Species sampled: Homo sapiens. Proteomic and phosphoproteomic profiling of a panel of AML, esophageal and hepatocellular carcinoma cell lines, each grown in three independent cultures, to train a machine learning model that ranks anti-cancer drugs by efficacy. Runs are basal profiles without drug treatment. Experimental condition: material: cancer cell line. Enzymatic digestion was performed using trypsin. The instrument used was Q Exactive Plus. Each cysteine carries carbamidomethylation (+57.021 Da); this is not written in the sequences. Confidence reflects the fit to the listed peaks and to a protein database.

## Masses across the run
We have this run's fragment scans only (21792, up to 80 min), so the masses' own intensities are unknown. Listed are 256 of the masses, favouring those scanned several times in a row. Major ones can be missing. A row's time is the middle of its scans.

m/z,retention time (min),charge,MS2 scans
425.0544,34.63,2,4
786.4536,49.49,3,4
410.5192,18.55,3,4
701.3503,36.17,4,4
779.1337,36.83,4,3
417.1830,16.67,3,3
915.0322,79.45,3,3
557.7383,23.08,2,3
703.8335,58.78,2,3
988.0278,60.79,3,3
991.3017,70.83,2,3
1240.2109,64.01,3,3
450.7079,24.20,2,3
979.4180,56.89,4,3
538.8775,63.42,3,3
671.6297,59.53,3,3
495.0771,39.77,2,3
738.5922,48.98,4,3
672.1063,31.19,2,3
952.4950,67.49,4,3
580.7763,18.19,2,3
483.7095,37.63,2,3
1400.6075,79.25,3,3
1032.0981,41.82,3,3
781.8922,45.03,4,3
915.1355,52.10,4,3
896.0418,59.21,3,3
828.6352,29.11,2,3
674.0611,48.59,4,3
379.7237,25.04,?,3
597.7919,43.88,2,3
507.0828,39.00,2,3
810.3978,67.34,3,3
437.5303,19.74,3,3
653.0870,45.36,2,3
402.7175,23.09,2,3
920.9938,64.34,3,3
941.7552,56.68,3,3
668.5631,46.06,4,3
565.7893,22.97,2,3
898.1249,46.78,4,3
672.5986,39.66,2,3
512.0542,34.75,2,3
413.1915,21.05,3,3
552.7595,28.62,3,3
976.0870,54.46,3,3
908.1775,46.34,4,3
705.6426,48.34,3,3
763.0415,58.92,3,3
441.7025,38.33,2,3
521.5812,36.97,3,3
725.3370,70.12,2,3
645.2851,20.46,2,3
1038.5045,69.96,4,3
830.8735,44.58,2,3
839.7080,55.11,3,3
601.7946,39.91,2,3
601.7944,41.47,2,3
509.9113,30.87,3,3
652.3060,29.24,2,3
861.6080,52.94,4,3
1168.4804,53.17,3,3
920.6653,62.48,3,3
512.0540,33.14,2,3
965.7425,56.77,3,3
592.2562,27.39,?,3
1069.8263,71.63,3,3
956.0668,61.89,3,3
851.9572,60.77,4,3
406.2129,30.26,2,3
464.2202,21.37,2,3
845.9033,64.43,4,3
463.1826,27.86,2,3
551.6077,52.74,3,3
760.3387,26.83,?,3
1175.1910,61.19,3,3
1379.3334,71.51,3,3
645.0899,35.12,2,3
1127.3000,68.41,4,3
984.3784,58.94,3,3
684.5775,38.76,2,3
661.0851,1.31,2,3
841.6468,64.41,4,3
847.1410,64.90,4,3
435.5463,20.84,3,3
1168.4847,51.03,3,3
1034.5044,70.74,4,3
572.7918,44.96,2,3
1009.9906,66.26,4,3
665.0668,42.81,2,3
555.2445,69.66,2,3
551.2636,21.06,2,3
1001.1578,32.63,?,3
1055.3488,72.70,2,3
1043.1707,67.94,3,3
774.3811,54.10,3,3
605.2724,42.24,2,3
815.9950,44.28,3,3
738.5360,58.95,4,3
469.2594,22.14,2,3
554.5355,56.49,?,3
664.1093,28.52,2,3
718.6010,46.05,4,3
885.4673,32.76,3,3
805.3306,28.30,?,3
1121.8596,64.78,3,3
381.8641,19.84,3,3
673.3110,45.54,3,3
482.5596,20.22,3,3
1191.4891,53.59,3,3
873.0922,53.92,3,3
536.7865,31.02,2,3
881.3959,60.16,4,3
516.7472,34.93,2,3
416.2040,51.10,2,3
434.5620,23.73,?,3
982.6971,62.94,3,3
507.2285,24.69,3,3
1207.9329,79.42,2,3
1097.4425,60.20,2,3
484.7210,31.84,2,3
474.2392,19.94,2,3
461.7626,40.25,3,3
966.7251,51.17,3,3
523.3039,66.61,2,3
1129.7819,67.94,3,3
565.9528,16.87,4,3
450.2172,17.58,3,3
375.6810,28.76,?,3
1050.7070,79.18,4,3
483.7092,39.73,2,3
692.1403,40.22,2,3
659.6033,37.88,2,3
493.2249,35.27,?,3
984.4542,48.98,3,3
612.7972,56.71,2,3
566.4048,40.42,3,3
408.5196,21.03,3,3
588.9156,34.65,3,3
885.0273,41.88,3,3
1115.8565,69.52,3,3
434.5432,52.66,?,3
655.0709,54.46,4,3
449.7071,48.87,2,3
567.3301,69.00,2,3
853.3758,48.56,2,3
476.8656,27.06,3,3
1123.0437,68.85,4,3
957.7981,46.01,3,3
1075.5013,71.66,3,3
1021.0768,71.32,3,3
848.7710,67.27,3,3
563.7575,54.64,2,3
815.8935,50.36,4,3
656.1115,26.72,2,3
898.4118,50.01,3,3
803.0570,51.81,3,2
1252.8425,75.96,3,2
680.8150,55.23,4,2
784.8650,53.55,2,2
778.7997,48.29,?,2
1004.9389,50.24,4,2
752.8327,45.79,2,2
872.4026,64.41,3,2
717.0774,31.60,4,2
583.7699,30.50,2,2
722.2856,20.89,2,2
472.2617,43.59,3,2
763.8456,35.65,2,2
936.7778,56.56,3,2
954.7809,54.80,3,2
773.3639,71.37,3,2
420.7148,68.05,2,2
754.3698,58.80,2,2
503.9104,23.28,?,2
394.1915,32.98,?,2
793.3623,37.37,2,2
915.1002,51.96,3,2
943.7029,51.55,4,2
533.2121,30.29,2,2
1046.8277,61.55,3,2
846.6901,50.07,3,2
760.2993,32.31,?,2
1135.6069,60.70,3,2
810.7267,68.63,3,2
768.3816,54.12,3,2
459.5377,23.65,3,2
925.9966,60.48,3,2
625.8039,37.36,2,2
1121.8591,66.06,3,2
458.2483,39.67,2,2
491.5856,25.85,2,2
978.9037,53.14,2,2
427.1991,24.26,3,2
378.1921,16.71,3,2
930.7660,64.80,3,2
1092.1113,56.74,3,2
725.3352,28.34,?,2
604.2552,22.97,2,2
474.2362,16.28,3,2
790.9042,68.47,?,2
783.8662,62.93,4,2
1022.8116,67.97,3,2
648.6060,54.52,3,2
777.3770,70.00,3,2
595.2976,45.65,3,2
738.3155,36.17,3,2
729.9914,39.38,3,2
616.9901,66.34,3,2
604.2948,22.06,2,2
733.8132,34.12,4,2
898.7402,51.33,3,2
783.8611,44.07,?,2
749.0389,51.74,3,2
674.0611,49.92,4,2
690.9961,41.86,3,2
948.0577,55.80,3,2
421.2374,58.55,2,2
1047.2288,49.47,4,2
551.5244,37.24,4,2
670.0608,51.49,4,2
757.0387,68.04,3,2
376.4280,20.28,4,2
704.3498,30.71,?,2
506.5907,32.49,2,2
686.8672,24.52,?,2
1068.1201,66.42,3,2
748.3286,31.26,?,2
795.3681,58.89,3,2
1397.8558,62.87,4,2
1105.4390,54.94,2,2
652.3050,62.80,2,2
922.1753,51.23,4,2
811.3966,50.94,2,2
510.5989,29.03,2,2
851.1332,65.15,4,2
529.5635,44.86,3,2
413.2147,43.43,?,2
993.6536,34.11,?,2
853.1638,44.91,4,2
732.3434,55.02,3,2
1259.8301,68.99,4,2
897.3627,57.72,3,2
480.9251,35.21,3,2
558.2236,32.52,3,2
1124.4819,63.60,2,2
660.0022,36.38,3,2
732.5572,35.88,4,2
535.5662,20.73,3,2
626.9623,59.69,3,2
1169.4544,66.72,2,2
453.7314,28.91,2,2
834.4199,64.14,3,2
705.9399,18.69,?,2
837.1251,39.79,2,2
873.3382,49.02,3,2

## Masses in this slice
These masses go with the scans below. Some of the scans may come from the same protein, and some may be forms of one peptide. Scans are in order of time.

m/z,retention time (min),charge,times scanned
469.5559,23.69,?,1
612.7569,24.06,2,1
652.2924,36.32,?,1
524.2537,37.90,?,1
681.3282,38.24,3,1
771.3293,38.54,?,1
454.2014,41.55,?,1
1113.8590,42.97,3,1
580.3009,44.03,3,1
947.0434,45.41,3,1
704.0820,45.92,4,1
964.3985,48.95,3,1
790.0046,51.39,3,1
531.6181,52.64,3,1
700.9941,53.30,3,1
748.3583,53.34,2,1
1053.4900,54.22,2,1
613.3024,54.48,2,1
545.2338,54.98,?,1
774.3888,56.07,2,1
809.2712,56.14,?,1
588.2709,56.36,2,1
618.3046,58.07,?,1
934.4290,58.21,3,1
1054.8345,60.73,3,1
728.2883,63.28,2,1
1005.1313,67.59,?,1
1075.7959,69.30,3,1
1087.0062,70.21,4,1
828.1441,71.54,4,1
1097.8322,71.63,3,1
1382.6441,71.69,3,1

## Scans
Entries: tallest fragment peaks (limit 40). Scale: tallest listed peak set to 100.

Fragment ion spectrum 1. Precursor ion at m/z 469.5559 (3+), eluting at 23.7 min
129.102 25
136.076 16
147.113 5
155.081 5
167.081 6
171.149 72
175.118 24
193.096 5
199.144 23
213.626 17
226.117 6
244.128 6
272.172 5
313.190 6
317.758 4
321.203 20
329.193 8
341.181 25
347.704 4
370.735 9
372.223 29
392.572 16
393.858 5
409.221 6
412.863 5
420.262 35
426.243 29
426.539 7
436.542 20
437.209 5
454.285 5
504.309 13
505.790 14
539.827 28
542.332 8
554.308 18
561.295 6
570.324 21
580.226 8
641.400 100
Identified fragments: {"y4": 426.243, "y1": 175.118, "y6": 554.308, "y4^2+": 213.626, "y3": 329.193, "y4-17": 409.221}
Candidate: RSQAGVS(ph)SGAPPGR
Certainty: 40%
Other contenders: RSQAGVSS(ph)GAPPGR (30%); RS(ph)QAGVSSGAPPGR (20%)
Localization is not certain.

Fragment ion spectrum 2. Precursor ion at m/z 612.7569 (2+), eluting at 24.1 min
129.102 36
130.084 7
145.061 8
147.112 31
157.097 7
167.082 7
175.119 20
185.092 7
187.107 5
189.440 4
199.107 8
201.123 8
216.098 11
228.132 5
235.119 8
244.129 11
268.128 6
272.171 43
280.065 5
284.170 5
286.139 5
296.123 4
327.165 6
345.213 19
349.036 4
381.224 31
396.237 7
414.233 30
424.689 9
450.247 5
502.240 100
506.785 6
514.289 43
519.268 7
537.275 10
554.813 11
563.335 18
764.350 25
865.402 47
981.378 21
Identified fragments: {"y1-18": 129.102, "y3": 381.224, "y1": 147.112, "y8": 981.378, "b3": 244.129, "y5-98": 537.275, "b2": 145.061, "y1-17": 130.084, "b4-18": 327.165, "y4-98": 450.247, "y2": 284.170}
Candidate: SGVTNMSS(ph)PHK
Certainty: 90%
Other contenders: SGVTNMS(ph)SPHK (5%)
Localization is not certain.

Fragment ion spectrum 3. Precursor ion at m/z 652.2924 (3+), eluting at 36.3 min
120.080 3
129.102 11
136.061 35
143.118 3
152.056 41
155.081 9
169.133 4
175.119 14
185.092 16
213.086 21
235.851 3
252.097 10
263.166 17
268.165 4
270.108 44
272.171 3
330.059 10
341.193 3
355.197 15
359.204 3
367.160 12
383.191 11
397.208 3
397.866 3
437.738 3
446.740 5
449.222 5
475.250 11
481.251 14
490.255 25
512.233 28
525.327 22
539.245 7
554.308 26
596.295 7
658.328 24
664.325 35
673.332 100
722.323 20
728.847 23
Identified fragments: {"y14-98^2+": 673.332, "b3": 270.108, "b5": 512.233, "y10-98^2+": 490.255, "y4": 525.327, "b2": 213.086, "y14^2+": 722.323, "y4^2+": 263.166, "a2": 185.092, "a4": 355.197, "y1": 175.119, "PGPD internal": 367.160, "b4": 383.191, "b3-18": 252.097, "PG internal": 155.081, "y12-98^2+": 596.295, "y10^2+": 539.245, "y9-98^2+": 446.740, "PGL internal": 268.165, "PGLE internal": 397.208, "y6-98^2+": 341.193}
Candidate: DPGLEPGPDSPGGSS(ph)PPRR
Certainty: 80%
Other contenders: DPGLEPGPDSPGGS(ph)SPPRR (15%)
Localization is not certain.

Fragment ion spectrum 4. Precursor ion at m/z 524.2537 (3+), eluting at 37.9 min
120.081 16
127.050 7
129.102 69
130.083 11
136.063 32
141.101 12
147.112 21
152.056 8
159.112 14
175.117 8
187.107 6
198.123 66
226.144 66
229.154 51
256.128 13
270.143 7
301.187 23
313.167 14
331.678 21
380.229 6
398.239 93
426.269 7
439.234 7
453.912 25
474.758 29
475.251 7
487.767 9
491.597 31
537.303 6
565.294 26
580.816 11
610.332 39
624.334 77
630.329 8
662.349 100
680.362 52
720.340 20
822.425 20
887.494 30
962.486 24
Identified fragments: {"y6": 662.349, "y12^2+": 624.334, "y1-18": 129.102, "p-98^3+": 491.597, "y8": 887.494, "y5": 565.294, "y1": 147.112, "y6^2+": 331.678, "imm F": 120.081, "y11^2+": 580.816, "y9^2+": 487.767, "b2-98": 127.050, "y10^2+": 537.303}
Candidate: GS(ph)VSSVSPKPPSSFK
Certainty: 98%

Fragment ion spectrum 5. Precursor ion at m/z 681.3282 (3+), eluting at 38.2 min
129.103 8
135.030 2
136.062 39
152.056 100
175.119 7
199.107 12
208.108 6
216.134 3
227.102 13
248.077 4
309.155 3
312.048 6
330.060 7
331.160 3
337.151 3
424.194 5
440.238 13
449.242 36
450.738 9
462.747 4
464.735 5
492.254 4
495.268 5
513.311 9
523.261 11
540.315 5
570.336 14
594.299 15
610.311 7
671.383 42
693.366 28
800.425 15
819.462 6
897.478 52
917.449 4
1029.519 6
Identified fragments: {"y8": 897.478, "y6": 671.383, "y8^2+": 449.242, "b8": 693.366, "y7": 800.425, "b7": 594.299, "y5": 570.336, "PE internal": 227.102, "y8-18^2+": 440.238, "PT internal": 199.107, "b6": 523.261, "y4": 513.311, "y1": 175.119, "a6": 495.268, "b5": 424.194}
Candidate: ASAGHVAVSS(ph)PTPETGPLQR
Certainty: 75%
Other contenders: ASAGHVAVS(ph)SPTPETGPLQR (20%)
Localization is not certain.

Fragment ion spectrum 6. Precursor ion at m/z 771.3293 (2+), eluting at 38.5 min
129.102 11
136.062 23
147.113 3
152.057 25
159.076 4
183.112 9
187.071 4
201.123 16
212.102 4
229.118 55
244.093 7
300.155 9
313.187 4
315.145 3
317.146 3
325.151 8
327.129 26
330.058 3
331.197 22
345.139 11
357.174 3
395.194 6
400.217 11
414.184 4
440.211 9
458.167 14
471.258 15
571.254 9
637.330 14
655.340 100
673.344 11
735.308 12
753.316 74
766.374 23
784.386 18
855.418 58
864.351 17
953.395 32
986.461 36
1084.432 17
Identified fragments: {"y7-98": 655.340, "y7": 753.316, "y9-98": 855.418, "b2": 229.118, "y10-98": 986.461, "y9": 953.395, "y3": 331.197, "y8-98": 784.386, "y10": 1084.432, "y8-18": 864.351, "a2": 201.123, "y5-98": 471.258, "y7-18": 735.308, "y4-98": 400.217, "y1-18": 129.102, "DAGT internal": 345.139, "b5-18": 440.211, "b3": 300.155, "b6-18": 571.254, "DAG internal": 244.093, "DA internal": 187.071, "GT internal": 159.076, "y3-18": 313.187, "y1": 147.113, "b4": 357.174}
Candidate: IDAGTMAEPSAS(ph)PSK
Certainty: 98%

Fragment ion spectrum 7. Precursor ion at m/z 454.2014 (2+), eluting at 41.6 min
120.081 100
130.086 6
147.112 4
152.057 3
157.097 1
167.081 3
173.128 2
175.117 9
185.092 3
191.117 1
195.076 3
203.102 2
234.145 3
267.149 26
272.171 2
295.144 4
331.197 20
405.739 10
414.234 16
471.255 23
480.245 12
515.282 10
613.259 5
Identified fragments: {"imm F": 120.081, "a2": 267.149, "y3": 331.197, "y4-98": 414.234, "y5-98": 515.282, "y1-17": 130.086, "y5": 613.259, "y1": 147.112, "b2": 295.144, "y2": 234.145, "PS internal": 185.092, "PS-18 internal": 167.081, "PS-28 internal": 157.097}
Candidate: FFTT(ph)PSK
Certainty: 95%

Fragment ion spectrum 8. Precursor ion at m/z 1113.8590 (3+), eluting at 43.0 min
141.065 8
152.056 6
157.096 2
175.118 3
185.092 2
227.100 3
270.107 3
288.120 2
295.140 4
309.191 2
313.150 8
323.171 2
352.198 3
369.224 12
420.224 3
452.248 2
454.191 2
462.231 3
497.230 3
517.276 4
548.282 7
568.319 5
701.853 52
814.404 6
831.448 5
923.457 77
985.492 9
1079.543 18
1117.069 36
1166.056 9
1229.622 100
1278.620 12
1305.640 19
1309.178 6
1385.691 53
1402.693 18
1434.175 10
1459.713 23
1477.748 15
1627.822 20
Identified fragments: {"y24-98^2+": 1229.622, "y8": 923.457, "y13^2+": 701.853, "y22-98^2+": 1117.069, "y14": 1459.713, "y12": 1305.640, "y13": 1402.693, "y10": 1079.543, "y30-98^2+": 1477.748, "y24^2+": 1278.620, "y3": 369.224, "y22^2+": 1166.056, "QPS internal": 313.150, "b2-18": 141.065, "y16^2+": 814.404, "y5": 568.319, "QPS-18 internal": 295.140, "PSPGGT internal": 497.230, "b3-18": 270.107, "EP internal": 227.100, "y8^2+": 462.231, "y1": 175.118, "y3-17": 352.198, "PAGPP internal": 420.224, "b5-18": 454.191, "PQP internal": 323.171, "b3": 288.120, "PS internal": 185.092, "GV internal": 157.096}
Candidate: GTEPSPGGTPQPSRPVS(ph)PAGPPEGVPEEAQPPR
Certainty: 70%
Other contenders: GTEPSPGGTPQPS(ph)RPVSPAGPPEGVPEEAQPPR (15%)
Localization is not certain.

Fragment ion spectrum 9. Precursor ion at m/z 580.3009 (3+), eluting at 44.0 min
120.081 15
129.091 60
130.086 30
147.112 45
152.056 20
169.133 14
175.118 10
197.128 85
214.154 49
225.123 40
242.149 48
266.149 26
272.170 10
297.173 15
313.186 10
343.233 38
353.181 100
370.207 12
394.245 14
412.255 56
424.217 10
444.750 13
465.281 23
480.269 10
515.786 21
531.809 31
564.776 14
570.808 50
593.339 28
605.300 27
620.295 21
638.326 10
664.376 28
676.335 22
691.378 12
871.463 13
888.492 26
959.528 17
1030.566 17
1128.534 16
Identified fragments: nothing assigned
Candidate: not identified

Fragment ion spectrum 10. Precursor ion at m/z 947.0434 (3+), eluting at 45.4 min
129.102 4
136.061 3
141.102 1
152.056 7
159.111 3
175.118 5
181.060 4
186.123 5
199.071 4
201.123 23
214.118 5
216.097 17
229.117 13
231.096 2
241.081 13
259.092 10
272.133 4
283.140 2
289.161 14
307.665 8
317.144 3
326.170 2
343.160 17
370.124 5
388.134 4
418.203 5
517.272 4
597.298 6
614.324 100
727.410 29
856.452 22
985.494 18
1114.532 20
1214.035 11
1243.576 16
Identified fragments: {"y5": 614.324, "y6": 727.410, "VE-28 internal": 201.123, "y7": 856.452, "y9": 1114.532, "y8": 985.494, "b2": 216.097, "VEN internal": 343.160, "y10": 1243.576, "y2": 289.161, "VE internal": 229.117, "EE-18 internal": 241.081, "EE internal": 259.092, "y5^2+": 307.665, "y5-17": 597.298, "EEE-18 internal": 370.124, "y3": 418.203, "y1": 175.118, "b2-17": 199.071, "EEE internal": 388.134, "y4": 517.272, "y2-17": 272.133, "b3": 317.144, "PVE internal": 326.170, "TE internal": 231.096}
Candidate: SQTT(ph)TERDS(ph)DTDVEEEELPVENR
Certainty: 20%
Other contenders: SQTTTERDS(ph)DT(ph)DVEEEELPVENR (15%); SQTTT(ph)ERDS(ph)DTDVEEEELPVENR (15%); SQTT(ph)TERDSDT(ph)DVEEEELPVENR (15%); something else (35%)
Localization is not certain.

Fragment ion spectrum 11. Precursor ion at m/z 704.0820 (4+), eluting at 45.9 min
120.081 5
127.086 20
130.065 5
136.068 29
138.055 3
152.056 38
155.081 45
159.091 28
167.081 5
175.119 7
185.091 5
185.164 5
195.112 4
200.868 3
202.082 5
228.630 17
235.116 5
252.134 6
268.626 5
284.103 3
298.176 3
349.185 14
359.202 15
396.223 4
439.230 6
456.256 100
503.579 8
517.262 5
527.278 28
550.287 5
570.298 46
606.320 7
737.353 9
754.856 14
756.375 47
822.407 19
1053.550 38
Identified fragments: {"y4": 456.256, "y6": 756.375, "y5": 570.298, "b2": 155.081, "y9": 1053.550, "y9^2+": 527.278, "imm W": 159.091, "a2": 127.086, "y4^2+": 228.630, "y3": 359.202, "b4": 349.185, "y1": 175.119, "y4-17": 439.230, "b3": 252.134, "PS internal": 185.091, "PH internal": 235.116, "PS-18 internal": 167.081, "PP internal": 195.112, "PSL internal": 298.176}
Candidate: PGPPPSTSS(ph)PHLTAHSEPSLWNPPSR
Certainty: 40%
Other contenders: PGPPPS(ph)TSSPHLTAHSEPSLWNPPSR (15%); PGPPPSTS(ph)SPHLTAHSEPSLWNPPSR (10%); PGPPPSTSSPHLTAHS(ph)EPSLWNPPSR (10%); something else (25%)
Localization is not certain.

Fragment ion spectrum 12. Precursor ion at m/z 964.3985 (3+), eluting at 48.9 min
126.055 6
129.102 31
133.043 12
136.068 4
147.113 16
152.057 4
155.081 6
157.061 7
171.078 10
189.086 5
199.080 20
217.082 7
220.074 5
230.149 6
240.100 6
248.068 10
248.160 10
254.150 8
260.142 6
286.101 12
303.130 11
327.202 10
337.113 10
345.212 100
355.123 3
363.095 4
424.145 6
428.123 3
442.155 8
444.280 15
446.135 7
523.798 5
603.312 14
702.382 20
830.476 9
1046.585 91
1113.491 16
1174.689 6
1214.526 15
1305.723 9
Identified fragments: {"y3": 345.212, "y10": 1046.585, "y1-18": 129.102, "y19^2+": 1113.491, "y1": 147.113, "y4": 444.280, "y21^2+": 1214.526, "PGVSYV internal": 603.312, "imm C(cam)": 133.043, "b3-18": 286.101, "STN internal": 303.130, "SC internal": 248.068, "y2": 248.160, "y3-18": 327.202, "y12": 1305.723, "PGV internal": 254.150, "b4-18": 446.135, "b2": 217.082, "y2-18": 230.149, "y11": 1174.689, "MK internal": 260.142, "PG internal": 155.081, "SC-28 internal": 220.074, "a2": 189.086, "y10^2+": 523.798, "CSD internal": 363.095}
Candidate: ESSCSDSTNEY(ph)MDMKPGVSYVVPTK
Certainty: 70%
Other contenders: ESSCSDS(ph)TNEYMDMKPGVSYVVPTK (10%); ESSCSDST(ph)NEYMDMKPGVSYVVPTK (5%)
Localization is not certain.

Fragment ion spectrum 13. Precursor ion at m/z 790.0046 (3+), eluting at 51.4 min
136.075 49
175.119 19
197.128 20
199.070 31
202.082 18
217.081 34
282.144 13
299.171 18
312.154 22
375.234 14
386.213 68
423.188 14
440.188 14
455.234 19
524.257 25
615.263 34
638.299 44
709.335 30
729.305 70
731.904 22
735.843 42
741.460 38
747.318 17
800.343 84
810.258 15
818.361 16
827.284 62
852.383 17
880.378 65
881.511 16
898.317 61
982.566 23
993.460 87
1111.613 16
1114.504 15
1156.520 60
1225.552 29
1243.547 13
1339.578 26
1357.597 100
Identified fragments: {"b12": 1357.597, "b9": 993.460, "y7-98": 800.343, "y6-98": 729.305, "y3": 386.213, "b8": 880.378, "y6": 827.284, "y7": 898.317, "b10": 1156.520, "imm Y": 136.075, "b13^2+": 735.843, "SE internal": 217.081, "y5-98": 615.263, "SE-18 internal": 199.070, "b11-18": 1225.552, "b12-18": 1339.578, "b3": 312.154, "a2": 197.128, "y1": 175.119, "y4-98": 455.234, "NLA internal": 299.171, "SN internal": 202.082, "a8": 852.383, "y6-17": 810.258, "y10-98": 1114.504, "b4-18": 423.188, "STNH internal": 440.188, "b11": 1243.547}
Candidate: (pyro)-QISESTNHIYSNLANCS(ph)PNR
Certainty: 99%

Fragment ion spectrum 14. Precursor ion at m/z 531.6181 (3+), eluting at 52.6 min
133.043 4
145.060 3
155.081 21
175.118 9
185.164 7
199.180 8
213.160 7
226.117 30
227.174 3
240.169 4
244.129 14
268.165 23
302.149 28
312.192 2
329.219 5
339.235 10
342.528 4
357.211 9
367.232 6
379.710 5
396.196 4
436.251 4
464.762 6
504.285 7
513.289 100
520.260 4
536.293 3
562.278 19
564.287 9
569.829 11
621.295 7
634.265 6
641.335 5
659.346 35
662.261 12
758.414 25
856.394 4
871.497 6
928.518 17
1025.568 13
Identified fragments: nothing assigned
Candidate: no confident match

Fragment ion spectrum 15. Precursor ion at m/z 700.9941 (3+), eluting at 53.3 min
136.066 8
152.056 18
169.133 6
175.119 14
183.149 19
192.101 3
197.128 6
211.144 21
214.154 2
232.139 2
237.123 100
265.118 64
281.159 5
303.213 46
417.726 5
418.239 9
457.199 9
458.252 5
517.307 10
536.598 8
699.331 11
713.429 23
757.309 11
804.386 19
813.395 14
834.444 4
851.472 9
Identified fragments: {"a2": 237.123, "b2": 265.118, "y2": 303.213, "y6": 713.429, "IP internal": 211.144, "IP-28 internal": 183.149, "y1": 175.119, "y15-98^2+": 813.395, "y4": 517.307, "y3": 418.239, "PV-28 internal": 169.133, "PV internal": 197.128}
Candidate: TYIPLMDNADSS(ph)PVVDKR
Certainty: 70%
Other contenders: TYIPLMDNADS(ph)SPVVDKR (20%)
Localization is not certain.

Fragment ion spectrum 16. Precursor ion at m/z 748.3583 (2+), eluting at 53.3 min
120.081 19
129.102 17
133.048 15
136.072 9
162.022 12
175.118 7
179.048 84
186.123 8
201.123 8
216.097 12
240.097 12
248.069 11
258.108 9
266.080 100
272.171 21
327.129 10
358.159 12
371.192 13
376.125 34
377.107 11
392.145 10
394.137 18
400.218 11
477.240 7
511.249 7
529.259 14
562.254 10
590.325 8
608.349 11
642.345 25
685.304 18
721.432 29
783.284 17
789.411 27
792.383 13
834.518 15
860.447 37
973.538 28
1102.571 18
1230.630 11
Identified fragments: {"y2": 266.080, "y1": 179.048, "b8": 860.447, "y3-18": 376.125, "b9": 973.538, "b7": 789.411, "b6": 642.345, "imm F": 120.081, "y3": 394.137, "b10": 1102.571, "a2": 129.102, "b5": 529.259, "LEQ internal": 371.192, "QS internal": 216.097, "DEL internal": 358.159, "EQ-18 internal": 240.097, "y3-17": 377.107, "b4": 400.218, "b11": 1230.630, "y2-18": 248.069, "EQ internal": 258.108, "GK internal": 186.123, "b5-18": 511.249}
Candidate: VGKDELFALEQSC
Certainty: 99%

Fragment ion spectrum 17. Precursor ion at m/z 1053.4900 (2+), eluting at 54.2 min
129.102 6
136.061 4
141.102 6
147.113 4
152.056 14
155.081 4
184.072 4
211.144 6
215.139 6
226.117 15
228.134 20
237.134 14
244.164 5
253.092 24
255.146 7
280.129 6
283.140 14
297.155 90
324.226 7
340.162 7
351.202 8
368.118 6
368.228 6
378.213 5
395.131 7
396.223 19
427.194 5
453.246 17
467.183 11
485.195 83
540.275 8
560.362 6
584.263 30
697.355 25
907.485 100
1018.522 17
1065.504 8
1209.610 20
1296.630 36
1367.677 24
Identified fragments: {"y8": 907.485, "b3-98": 297.155, "y4": 485.195, "y12": 1296.630, "y5": 584.263, "y6": 697.355, "y13": 1367.677, "HD internal": 253.092, "y11": 1209.610, "b2": 228.134, "b4-98": 396.223, "y9-17": 1018.522, "b5-98": 453.246, "QP internal": 226.117, "VH internal": 237.134, "y4-18": 467.183, "b6-98": 540.275, "PLL internal": 324.226, "b3": 395.131, "HDD internal": 368.118, "PL internal": 211.144}
Candidate: INS(ph)VGSTASSSQPLLVHDDV
Certainty: 98%

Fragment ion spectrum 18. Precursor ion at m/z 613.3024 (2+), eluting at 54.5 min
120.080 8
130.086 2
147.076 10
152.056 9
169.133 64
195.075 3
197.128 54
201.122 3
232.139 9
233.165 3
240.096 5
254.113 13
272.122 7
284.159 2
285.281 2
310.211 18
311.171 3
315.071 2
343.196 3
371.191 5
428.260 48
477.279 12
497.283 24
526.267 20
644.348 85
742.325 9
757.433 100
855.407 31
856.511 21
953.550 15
Identified fragments: {"y7-98": 757.433, "y6-98": 644.348, "PV-28 internal": 169.133, "PV internal": 197.128, "y4": 428.260, "y7": 855.407, "y5-98": 497.283, "y9^2+": 526.267, "PVL internal": 310.211, "y9-98": 953.550, "b3-18": 254.113, "y9-98^2+": 477.279, "a2": 147.076, "y2": 232.139, "y6": 742.325, "imm F": 120.080, "b3": 272.122, "b4": 371.191, "a4": 343.196, "FS(ph) internal": 315.071, "SPV internal": 284.159}
Candidate: SSPVLFS(ph)PVGR
Certainty: 99%

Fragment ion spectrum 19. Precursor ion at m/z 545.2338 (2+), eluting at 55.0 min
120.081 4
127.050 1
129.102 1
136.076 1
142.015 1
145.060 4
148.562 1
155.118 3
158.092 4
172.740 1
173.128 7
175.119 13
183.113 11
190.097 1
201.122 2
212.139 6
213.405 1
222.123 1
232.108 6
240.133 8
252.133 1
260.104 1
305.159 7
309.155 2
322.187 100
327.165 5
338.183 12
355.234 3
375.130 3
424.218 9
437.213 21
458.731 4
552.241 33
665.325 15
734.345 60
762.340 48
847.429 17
Identified fragments: {"y2": 322.187, "y6-98": 734.345, "y4": 552.241, "y3": 437.213, "y7-98": 847.429, "y5": 665.325, "y1": 175.119, "SL-18 internal": 183.113, "y7-98^2+": 424.218, "b3-18": 240.133, "SL-28 internal": 173.128, "y2-17": 305.159, "b4-98": 327.165, "b2": 145.060, "imm F": 120.081, "y1-17": 158.092, "SL internal": 201.122, "b2-18": 127.050}
Candidate: GSLS(ph)LDDFR
Certainty: 99%

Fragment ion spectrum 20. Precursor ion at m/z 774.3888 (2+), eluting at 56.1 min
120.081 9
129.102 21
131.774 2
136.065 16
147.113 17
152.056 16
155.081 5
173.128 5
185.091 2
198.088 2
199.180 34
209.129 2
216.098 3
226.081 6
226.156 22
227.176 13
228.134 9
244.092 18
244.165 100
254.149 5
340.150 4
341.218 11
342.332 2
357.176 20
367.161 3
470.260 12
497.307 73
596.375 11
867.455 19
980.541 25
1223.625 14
Identified fragments: {"y2": 244.165, "y5": 497.307, "a2": 199.180, "y10-98": 980.541, "y2-18": 226.156, "y1-18": 129.102, "LNE internal": 357.176, "y9-98": 867.455, "NE internal": 244.092, "y1": 147.113, "y12-98": 1223.625, "b2": 227.176, "b4": 470.260, "y6": 596.375, "b3": 341.218, "LN internal": 228.134, "NE-18 internal": 226.081, "PG internal": 155.081, "VPG internal": 254.149, "NE-28 internal": 216.098}
Candidate: ILNELS(ph)SDVPGVPK
Certainty: 60%
Other contenders: ILNELSS(ph)DVPGVPK (40%)
Localization is not certain.

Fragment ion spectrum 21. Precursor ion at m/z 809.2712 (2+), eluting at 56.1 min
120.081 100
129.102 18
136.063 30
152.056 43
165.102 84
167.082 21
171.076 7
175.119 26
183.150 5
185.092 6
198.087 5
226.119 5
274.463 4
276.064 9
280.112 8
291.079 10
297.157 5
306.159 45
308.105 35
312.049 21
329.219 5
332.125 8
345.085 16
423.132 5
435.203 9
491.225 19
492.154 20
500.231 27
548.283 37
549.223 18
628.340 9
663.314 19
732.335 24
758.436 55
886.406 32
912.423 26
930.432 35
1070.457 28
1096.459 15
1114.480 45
Identified fragments: {"imm F": 120.081, "y2": 306.159, "y4": 548.283, "b2": 308.105, "y8-98": 930.432, "y1": 175.119, "y6-98": 732.335, "b4-98": 492.154, "y5": 663.314, "y9-98^2+": 549.223, "y3": 435.203, "CD internal": 276.064, "a2": 280.112, "b3": 423.132}
Candidate: FCDS(ph)PTS(ph)DLEMR
Certainty: 90%
Other contenders: FCDS(ph)PT(ph)SDLEMR (5%)
Localization is not certain.

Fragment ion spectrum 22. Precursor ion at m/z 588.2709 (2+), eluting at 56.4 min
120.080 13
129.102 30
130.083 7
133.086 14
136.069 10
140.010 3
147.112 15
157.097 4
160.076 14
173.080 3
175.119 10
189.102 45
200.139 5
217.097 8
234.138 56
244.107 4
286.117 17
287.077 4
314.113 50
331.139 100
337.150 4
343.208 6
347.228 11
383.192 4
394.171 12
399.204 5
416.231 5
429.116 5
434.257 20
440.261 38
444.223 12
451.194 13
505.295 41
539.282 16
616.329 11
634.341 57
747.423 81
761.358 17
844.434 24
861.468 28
Identified fragments: {"b3-98": 331.139, "y7": 747.423, "y6": 634.341, "y5": 505.295, "y1-18": 129.102, "y8": 861.468, "y4": 434.257, "p-98^2+": 539.282, "y1": 147.112, "imm F": 120.080, "b4-98": 444.223, "y3": 347.228, "y6-18": 616.329, "b2-98": 217.097, "b3": 429.116, "a2": 287.077, "a1": 140.010}
Candidate: S(ph)FNLEASLSK
Certainty: 99%

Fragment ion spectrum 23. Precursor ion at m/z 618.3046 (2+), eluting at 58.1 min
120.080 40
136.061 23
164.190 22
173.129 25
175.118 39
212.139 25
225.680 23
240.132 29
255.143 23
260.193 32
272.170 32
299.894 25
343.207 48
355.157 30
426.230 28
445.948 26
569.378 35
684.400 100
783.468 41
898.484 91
Identified fragments: {"y6": 684.400, "y3": 343.207, "y7": 783.468, "y1": 175.118, "y5": 569.378, "y2": 272.170, "b4-98": 355.157, "b3-98": 240.132, "y2-17": 255.143}
Candidate: AS(ph)VDVDLLAPR
Certainty: 99%

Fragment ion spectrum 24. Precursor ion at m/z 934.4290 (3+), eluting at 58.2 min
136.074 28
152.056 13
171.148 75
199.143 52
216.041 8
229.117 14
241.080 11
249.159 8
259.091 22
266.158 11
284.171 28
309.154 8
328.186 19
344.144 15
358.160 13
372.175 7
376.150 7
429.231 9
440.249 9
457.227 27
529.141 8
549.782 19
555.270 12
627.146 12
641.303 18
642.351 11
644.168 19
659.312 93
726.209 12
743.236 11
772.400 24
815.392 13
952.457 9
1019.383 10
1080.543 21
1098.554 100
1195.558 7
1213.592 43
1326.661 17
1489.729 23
Identified fragments: {"y9": 1098.554, "y5": 659.312, "a2": 171.148, "b2": 199.143, "y10": 1213.592, "y2": 284.171, "imm Y": 136.074, "b4": 457.227, "y6": 772.400, "y12": 1489.729, "EE internal": 259.091, "y9-18": 1080.543, "y9^2+": 549.782, "b3": 328.186, "y5-18": 641.303, "y11": 1326.661, "VE internal": 229.117, "VEE internal": 358.160, "EE-18 internal": 241.080, "y2-18": 266.158, "PTQL internal": 440.249, "a4": 429.231, "GNNY(ph) internal": 529.141, "imm Y(ph)": 216.041, "EEI internal": 372.175, "PYD internal": 376.150, "y10-18": 1195.558}
Candidate: VVEEIN(deam)GNNY(ph)VYIDPTQLPYDHK
Certainty: 60%
Other contenders: VVEEINGNN(deam)Y(ph)VYIDPTQLPYDHK (15%); VVEEINGN(deam)NY(ph)VYIDPTQLPYDHK (10%)

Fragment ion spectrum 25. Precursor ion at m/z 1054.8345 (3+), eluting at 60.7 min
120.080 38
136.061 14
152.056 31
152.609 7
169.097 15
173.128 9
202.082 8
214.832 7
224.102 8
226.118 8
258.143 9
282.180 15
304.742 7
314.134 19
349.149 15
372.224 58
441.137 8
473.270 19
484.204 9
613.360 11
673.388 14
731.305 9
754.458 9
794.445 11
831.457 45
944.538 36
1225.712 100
Identified fragments: {"y12": 1225.712, "y3": 372.224, "y8": 831.457, "imm F": 120.080, "y9": 944.538, "y4": 473.270, "PTD internal": 314.134, "b3": 349.149, "PA internal": 169.097, "PAL internal": 282.180, "y6": 673.388, "y12^2+": 613.360, "y2-17": 258.143, "PQ internal": 226.118, "b2": 202.082}
Candidate: NSFSFSDEKLNS(ph)PTDSTPALLSATVTPQK
Certainty: 55%
Other contenders: NSFSFSDEKLNSPTDST(ph)PALLSATVTPQK (10%); NSFSFS(ph)DEKLNSPTDSTPALLSATVTPQK (10%); NSFS(ph)FSDEKLNSPTDSTPALLSATVTPQK (5%); something else (20%)
Localization is not certain.

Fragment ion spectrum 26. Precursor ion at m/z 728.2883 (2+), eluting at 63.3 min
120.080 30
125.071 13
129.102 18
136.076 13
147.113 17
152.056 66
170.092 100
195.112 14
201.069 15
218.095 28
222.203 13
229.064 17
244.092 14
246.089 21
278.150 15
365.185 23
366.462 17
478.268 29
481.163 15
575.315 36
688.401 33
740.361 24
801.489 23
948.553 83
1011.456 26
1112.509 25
Identified fragments: {"imm F": 120.080, "y4": 478.268, "a2": 218.095, "y9-98": 1011.456, "y10-98": 1112.509, "y6": 740.361, "y3": 365.185, "b2": 246.089, "y1-18": 129.102, "y1": 147.113, "b2-17": 229.064, "y2": 278.150}
Candidate: NMTAS(ph)MFDLSMK
Certainty: 90%
Other contenders: NMT(ph)ASMFDLSMK (5%)
Localization is not certain.

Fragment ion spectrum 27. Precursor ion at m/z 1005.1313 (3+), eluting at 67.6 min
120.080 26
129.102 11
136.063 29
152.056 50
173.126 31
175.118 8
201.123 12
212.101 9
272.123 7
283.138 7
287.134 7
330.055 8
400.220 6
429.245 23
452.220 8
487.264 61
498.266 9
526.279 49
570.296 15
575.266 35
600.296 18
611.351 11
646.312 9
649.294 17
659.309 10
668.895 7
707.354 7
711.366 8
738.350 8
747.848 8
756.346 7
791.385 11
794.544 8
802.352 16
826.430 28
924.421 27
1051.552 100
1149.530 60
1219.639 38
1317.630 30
Identified fragments: {"y10-98": 1051.552, "y10": 1149.530, "y10-98^2+": 526.279, "y12-98": 1219.639, "y10^2+": 575.266, "a2": 173.126, "y12": 1317.630, "y8-98": 826.430, "y8": 924.421, "imm F": 120.080, "y4": 429.245, "b11-98^2+": 600.296, "b11^2+": 649.294, "b2": 201.123, "y6-98": 611.351, "y1-18": 129.102, "y12^2+": 659.309, "y5-98": 498.266, "NP internal": 212.101, "b7-98": 738.350, "b13-17^2+": 747.848, "b13-98^2+": 707.354, "ANP internal": 283.138, "b13^2+": 756.346, "TAN internal": 287.134, "ITAN internal": 400.220}
Candidate: SLS(ph)LSMHSLNFITANPAPQSQLS(ph)PNAK
Certainty: 35%
Other contenders: SLSLS(ph)MHSLNFITANPAPQSQLS(ph)PNAK (35%); S(ph)LSLSMHSLNFITANPAPQSQLS(ph)PNAK (10%); SLSLSMHS(ph)LNFITANPAPQSQLS(ph)PNAK (5%)
Localization is not certain.

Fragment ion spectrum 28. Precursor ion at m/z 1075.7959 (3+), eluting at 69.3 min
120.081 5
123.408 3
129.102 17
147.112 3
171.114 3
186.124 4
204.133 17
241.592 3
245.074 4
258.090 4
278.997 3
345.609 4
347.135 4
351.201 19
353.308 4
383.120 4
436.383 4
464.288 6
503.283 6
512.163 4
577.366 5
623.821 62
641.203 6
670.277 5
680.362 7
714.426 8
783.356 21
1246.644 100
Identified fragments: {"y10": 1246.644, "y10^2+": 623.821, "PCFQHL internal": 783.356, "y3": 351.201, "y1-18": 129.102, "y2": 204.133, "y6": 714.426, "y11^2+": 680.362, "y4": 464.288, "PCFQH internal": 670.277, "y5": 577.366, "imm F": 120.081, "PC internal": 258.090, "y2-18": 186.124, "ED internal": 245.074, "y1": 147.112}
Candidate: KLES(ph)SEENLS(ph)SEDEELPCFQHLLFGK
Certainty: 15%
Other contenders: KLES(ph)SEENLSS(ph)EDEELPCFQHLLFGK (15%); KLESS(ph)EENLS(ph)SEDEELPCFQHLLFGK (15%); KLESS(ph)EENLSS(ph)EDEELPCFQHLLFGK (15%); something else (40%)
Localization is not certain.

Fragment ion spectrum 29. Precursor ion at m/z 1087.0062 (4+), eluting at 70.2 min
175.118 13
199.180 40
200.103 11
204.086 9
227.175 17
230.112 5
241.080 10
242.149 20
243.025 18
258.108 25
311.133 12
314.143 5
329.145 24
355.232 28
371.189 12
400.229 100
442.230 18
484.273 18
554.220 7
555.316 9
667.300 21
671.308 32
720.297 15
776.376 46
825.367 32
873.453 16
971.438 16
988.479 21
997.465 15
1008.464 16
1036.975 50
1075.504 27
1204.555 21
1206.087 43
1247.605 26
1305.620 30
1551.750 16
Identified fragments: {"y3": 400.229, "y14-98^2+": 776.376, "a2": 199.180, "y12-98^2+": 671.308, "y14^2+": 825.367, "b3": 355.232, "y10-98": 1075.504, "QE internal": 258.108, "QEA internal": 329.145, "y11-98": 1204.555, "y9-98": 988.479, "LQ internal": 242.149, "b4": 484.273, "LQEA internal": 442.230, "b2": 227.175, "y14-98": 1551.750, "y8": 971.438, "y8-98": 873.453, "y12^2+": 720.297, "y1": 175.118, "QEA-18 internal": 311.133, "LQE internal": 371.189, "AQ internal": 200.103, "b5": 555.316, "AQN internal": 314.143, "QE-28 internal": 230.112}
Candidate: ILQEAQNLMALT(ph)NVDT(ph)PLKGGLNTPLHESDFSGVT(ph)PQR
Certainty: 35%
Other contenders: ILQEAQNLMALTNVDT(ph)PLKGGLNT(ph)PLHESDFSGVT(ph)PQR (20%); ILQEAQNLMALT(ph)NVDT(ph)PLKGGLNTPLHESDFS(ph)GVTPQR (15%); ILQEAQNLMALTNVDT(ph)PLKGGLNT(ph)PLHESDFS(ph)GVTPQR (5%); something else (25%)
Localization is not certain.

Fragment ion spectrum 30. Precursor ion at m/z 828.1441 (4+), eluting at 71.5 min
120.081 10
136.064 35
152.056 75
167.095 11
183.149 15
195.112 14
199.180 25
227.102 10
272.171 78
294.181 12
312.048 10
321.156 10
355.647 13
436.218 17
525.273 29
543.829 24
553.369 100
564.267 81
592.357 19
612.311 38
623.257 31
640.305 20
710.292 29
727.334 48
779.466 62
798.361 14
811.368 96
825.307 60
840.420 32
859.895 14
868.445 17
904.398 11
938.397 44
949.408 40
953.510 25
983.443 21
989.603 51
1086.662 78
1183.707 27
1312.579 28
Identified fragments: {"y5": 553.369, "y10": 1086.662, "y7": 779.466, "y9": 989.603, "b9": 949.408, "y11": 1183.707, "y10^2+": 543.829, "y11^2+": 592.357, "PPV internal": 294.181}
Candidate: YPLCSADAAVSTT(ph)PPGS(ph)PPPPPPLPEPPVLK
Certainty: 30%
Other contenders: YPLCSADAAVS(ph)TTPPGS(ph)PPPPPPLPEPPVLK (10%); YPLCSADAAVST(ph)TPPGS(ph)PPPPPPLPEPPVLK (5%); YPLCSADAAVS(ph)TT(ph)PPGSPPPPPPLPEPPVLK (5%); something else (50%)
Localization is not certain.

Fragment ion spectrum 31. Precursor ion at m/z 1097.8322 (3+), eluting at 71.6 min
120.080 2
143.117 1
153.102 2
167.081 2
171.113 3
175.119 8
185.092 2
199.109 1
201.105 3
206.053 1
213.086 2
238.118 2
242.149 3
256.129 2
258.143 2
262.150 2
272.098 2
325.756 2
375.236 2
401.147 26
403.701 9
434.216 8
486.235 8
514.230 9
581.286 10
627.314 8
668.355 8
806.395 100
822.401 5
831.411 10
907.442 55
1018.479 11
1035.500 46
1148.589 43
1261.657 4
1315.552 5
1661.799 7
Identified fragments: {"y6": 806.395, "y7": 907.442, "y8": 1035.500, "y9": 1148.589, "PMGD internal": 401.147, "y8-17": 1018.479, "y14^2+": 831.411, "y4": 581.286, "PMGDI internal": 514.230, "y6^2+": 403.701, "PMGDIL internal": 627.314, "y3": 434.216, "y1": 175.119, "y14": 1661.799, "y14-18^2+": 822.401, "y10": 1261.657, "LQ internal": 242.149, "b2": 171.113, "b3": 258.143, "b2-18": 153.102, "PAS internal": 256.129, "PAS-18 internal": 238.118, "SP-18 internal": 167.081, "imm F": 120.080, "SP internal": 185.092, "TP internal": 199.109, "a2": 143.117}
Candidate: VASSSSGNNFLSGS(ph)PASPMGDILQTPQFQMR
Certainty: 30%
Other contenders: VASSSSGNNFLSGSPAS(ph)PMGDILQTPQFQMR (25%); VASS(ph)SSGNNFLSGSPASPMGDILQTPQFQMR (10%); VASSS(ph)SGNNFLSGSPASPMGDILQTPQFQMR (10%); something else (25%)
Localization is not certain.

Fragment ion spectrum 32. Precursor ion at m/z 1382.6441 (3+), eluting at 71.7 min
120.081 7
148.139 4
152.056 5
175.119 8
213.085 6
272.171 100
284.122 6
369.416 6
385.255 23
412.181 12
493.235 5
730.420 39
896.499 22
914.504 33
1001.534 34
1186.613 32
Identified fragments: {"y2": 272.171, "y6": 730.420, "y9": 1001.534, "y8": 914.504, "y11": 1186.613, "y3": 385.255, "y8-18": 896.499, "PDAQ internal": 412.181, "y1": 175.119, "imm F": 120.081, "PD internal": 213.085, "PDA internal": 284.122}
Candidate: SSFNPDAQVFVPIGSQDSSLSNSPS(ph)PSFGQSPSPTFIPR
Certainty: 15%
Other contenders: SSFNPDAQVFVPIGSQDSSLSNS(ph)PSPSFGQSPSPTFIPR (15%); SS(ph)FNPDAQVFVPIGSQDSSLSNSPSPSFGQSPSPTFIPR (5%); SSFNPDAQVFVPIGSQDSSLSNSPSPS(ph)FGQSPSPTFIPR (5%); something else (60%)
Localization is not certain.

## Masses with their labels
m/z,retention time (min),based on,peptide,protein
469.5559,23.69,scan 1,RSQAGVS(ph)SGAPPGR (site uncertain),NUMA1
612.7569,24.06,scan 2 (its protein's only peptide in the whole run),SGVTNMSS(ph)PHK (site uncertain),TBC1D13 (rests on one peptide)
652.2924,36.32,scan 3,DPGLEPGPDSPGGSS(ph)PPRR (site uncertain),PIEZO1
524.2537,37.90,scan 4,GS(ph)VSSVSPKPPSSFK,DTL
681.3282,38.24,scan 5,ASAGHVAVSS(ph)PTPETGPLQR (site uncertain),NCAPD3
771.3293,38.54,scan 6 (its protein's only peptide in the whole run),IDAGTMAEPSAS(ph)PSK,C9orf40 (rests on one peptide)
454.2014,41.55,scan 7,FFTT(ph)PSK,RSL1D1
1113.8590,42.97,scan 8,GTEPSPGGTPQPSRPVS(ph)PAGPPEGVPEEAQPPR (site uncertain),BCL7C
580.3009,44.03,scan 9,not assigned,-
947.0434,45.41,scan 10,SQTT(ph)TERDS(ph)DTDVEEEELPVENR (only a guess),"MDC1, if the peptide is right"
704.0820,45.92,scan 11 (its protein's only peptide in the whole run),PGPPPSTSS(ph)PHLTAHSEPSLWNPPSR (only a guess),"MAP4K1, if the peptide is right (rests on one peptide)"
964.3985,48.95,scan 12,ESSCSDSTNEY(ph)MDMKPGVSYVVPTK (site uncertain),KIT
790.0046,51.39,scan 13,(pyro)-QISESTNHIYSNLANCS(ph)PNR,KIT
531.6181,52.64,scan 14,not assigned,-
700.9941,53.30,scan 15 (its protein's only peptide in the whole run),TYIPLMDNADSS(ph)PVVDKR (site uncertain),KTN1 (rests on one peptide)
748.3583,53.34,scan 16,VGKDELFALEQSC,FSCN1
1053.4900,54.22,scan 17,INS(ph)VGSTASSSQPLLVHDDV,KIT
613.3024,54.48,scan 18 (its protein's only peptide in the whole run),SSPVLFS(ph)PVGR,NUP133 (rests on one peptide)
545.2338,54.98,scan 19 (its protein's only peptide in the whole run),GSLS(ph)LDDFR,SNX14 (rests on one peptide)
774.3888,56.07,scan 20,ILNELS(ph)SDVPGVPK (site uncertain),a variant or close relative of CREB1
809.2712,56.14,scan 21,FCDS(ph)PTS(ph)DLEMR (site uncertain),ZNF609
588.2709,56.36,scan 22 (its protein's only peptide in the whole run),S(ph)FNLEASLSK,VPS8 (rests on one peptide)
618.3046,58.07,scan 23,AS(ph)VDVDLLAPR,PLPPR3
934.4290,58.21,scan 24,VVEEIN(deam)GNNY(ph)VYIDPTQLPYDHK (uncertain),KIT
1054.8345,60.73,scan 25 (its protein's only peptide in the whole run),NSFSFSDEKLNS(ph)PTDSTPALLSATVTPQK (uncertain),"RGCC, if the peptide is right (rests on one peptide)"
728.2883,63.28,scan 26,NMTAS(ph)MFDLSMK (site uncertain),RAB11FIP1 (or a close relative)
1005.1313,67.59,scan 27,SLS(ph)LSMHSLNFITANPAPQSQLS(ph)PNAK (site uncertain),TOB2
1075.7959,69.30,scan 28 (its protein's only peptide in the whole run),KLES(ph)SEENLS(ph)SEDEELPCFQHLLFGK (only a guess),"BRCA1, if the peptide is right (rests on one peptide)"
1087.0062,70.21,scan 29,ILQEAQNLMALT(ph)NVDT(ph)PLKGGLNTPLHESDFSGVT(ph)PQR (only a guess),"CDC5L, if the peptide is right"
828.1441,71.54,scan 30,YPLCSADAAVSTT(ph)PPGS(ph)PPPPPPLPEPPVLK (only a guess),"DIDO1, if the peptide is right"
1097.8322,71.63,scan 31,VASSSSGNNFLSGS(ph)PASPMGDILQTPQFQMR (only a guess),"NUMA1, if the peptide is right"
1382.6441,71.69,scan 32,SSFNPDAQVFVPIGSQDSSLSNSPS(ph)PSFGQSPSPTFIPR (only a guess),"TOB2, if the peptide is right"

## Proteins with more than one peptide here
- Scans 12, 13, 17 and 24: 4 peptides of Mast/stem cell growth factor receptor Kit (KIT, P10721). These scans cover residues 559-581, 711-735, 927-946 and 957-976 of its 976 residues.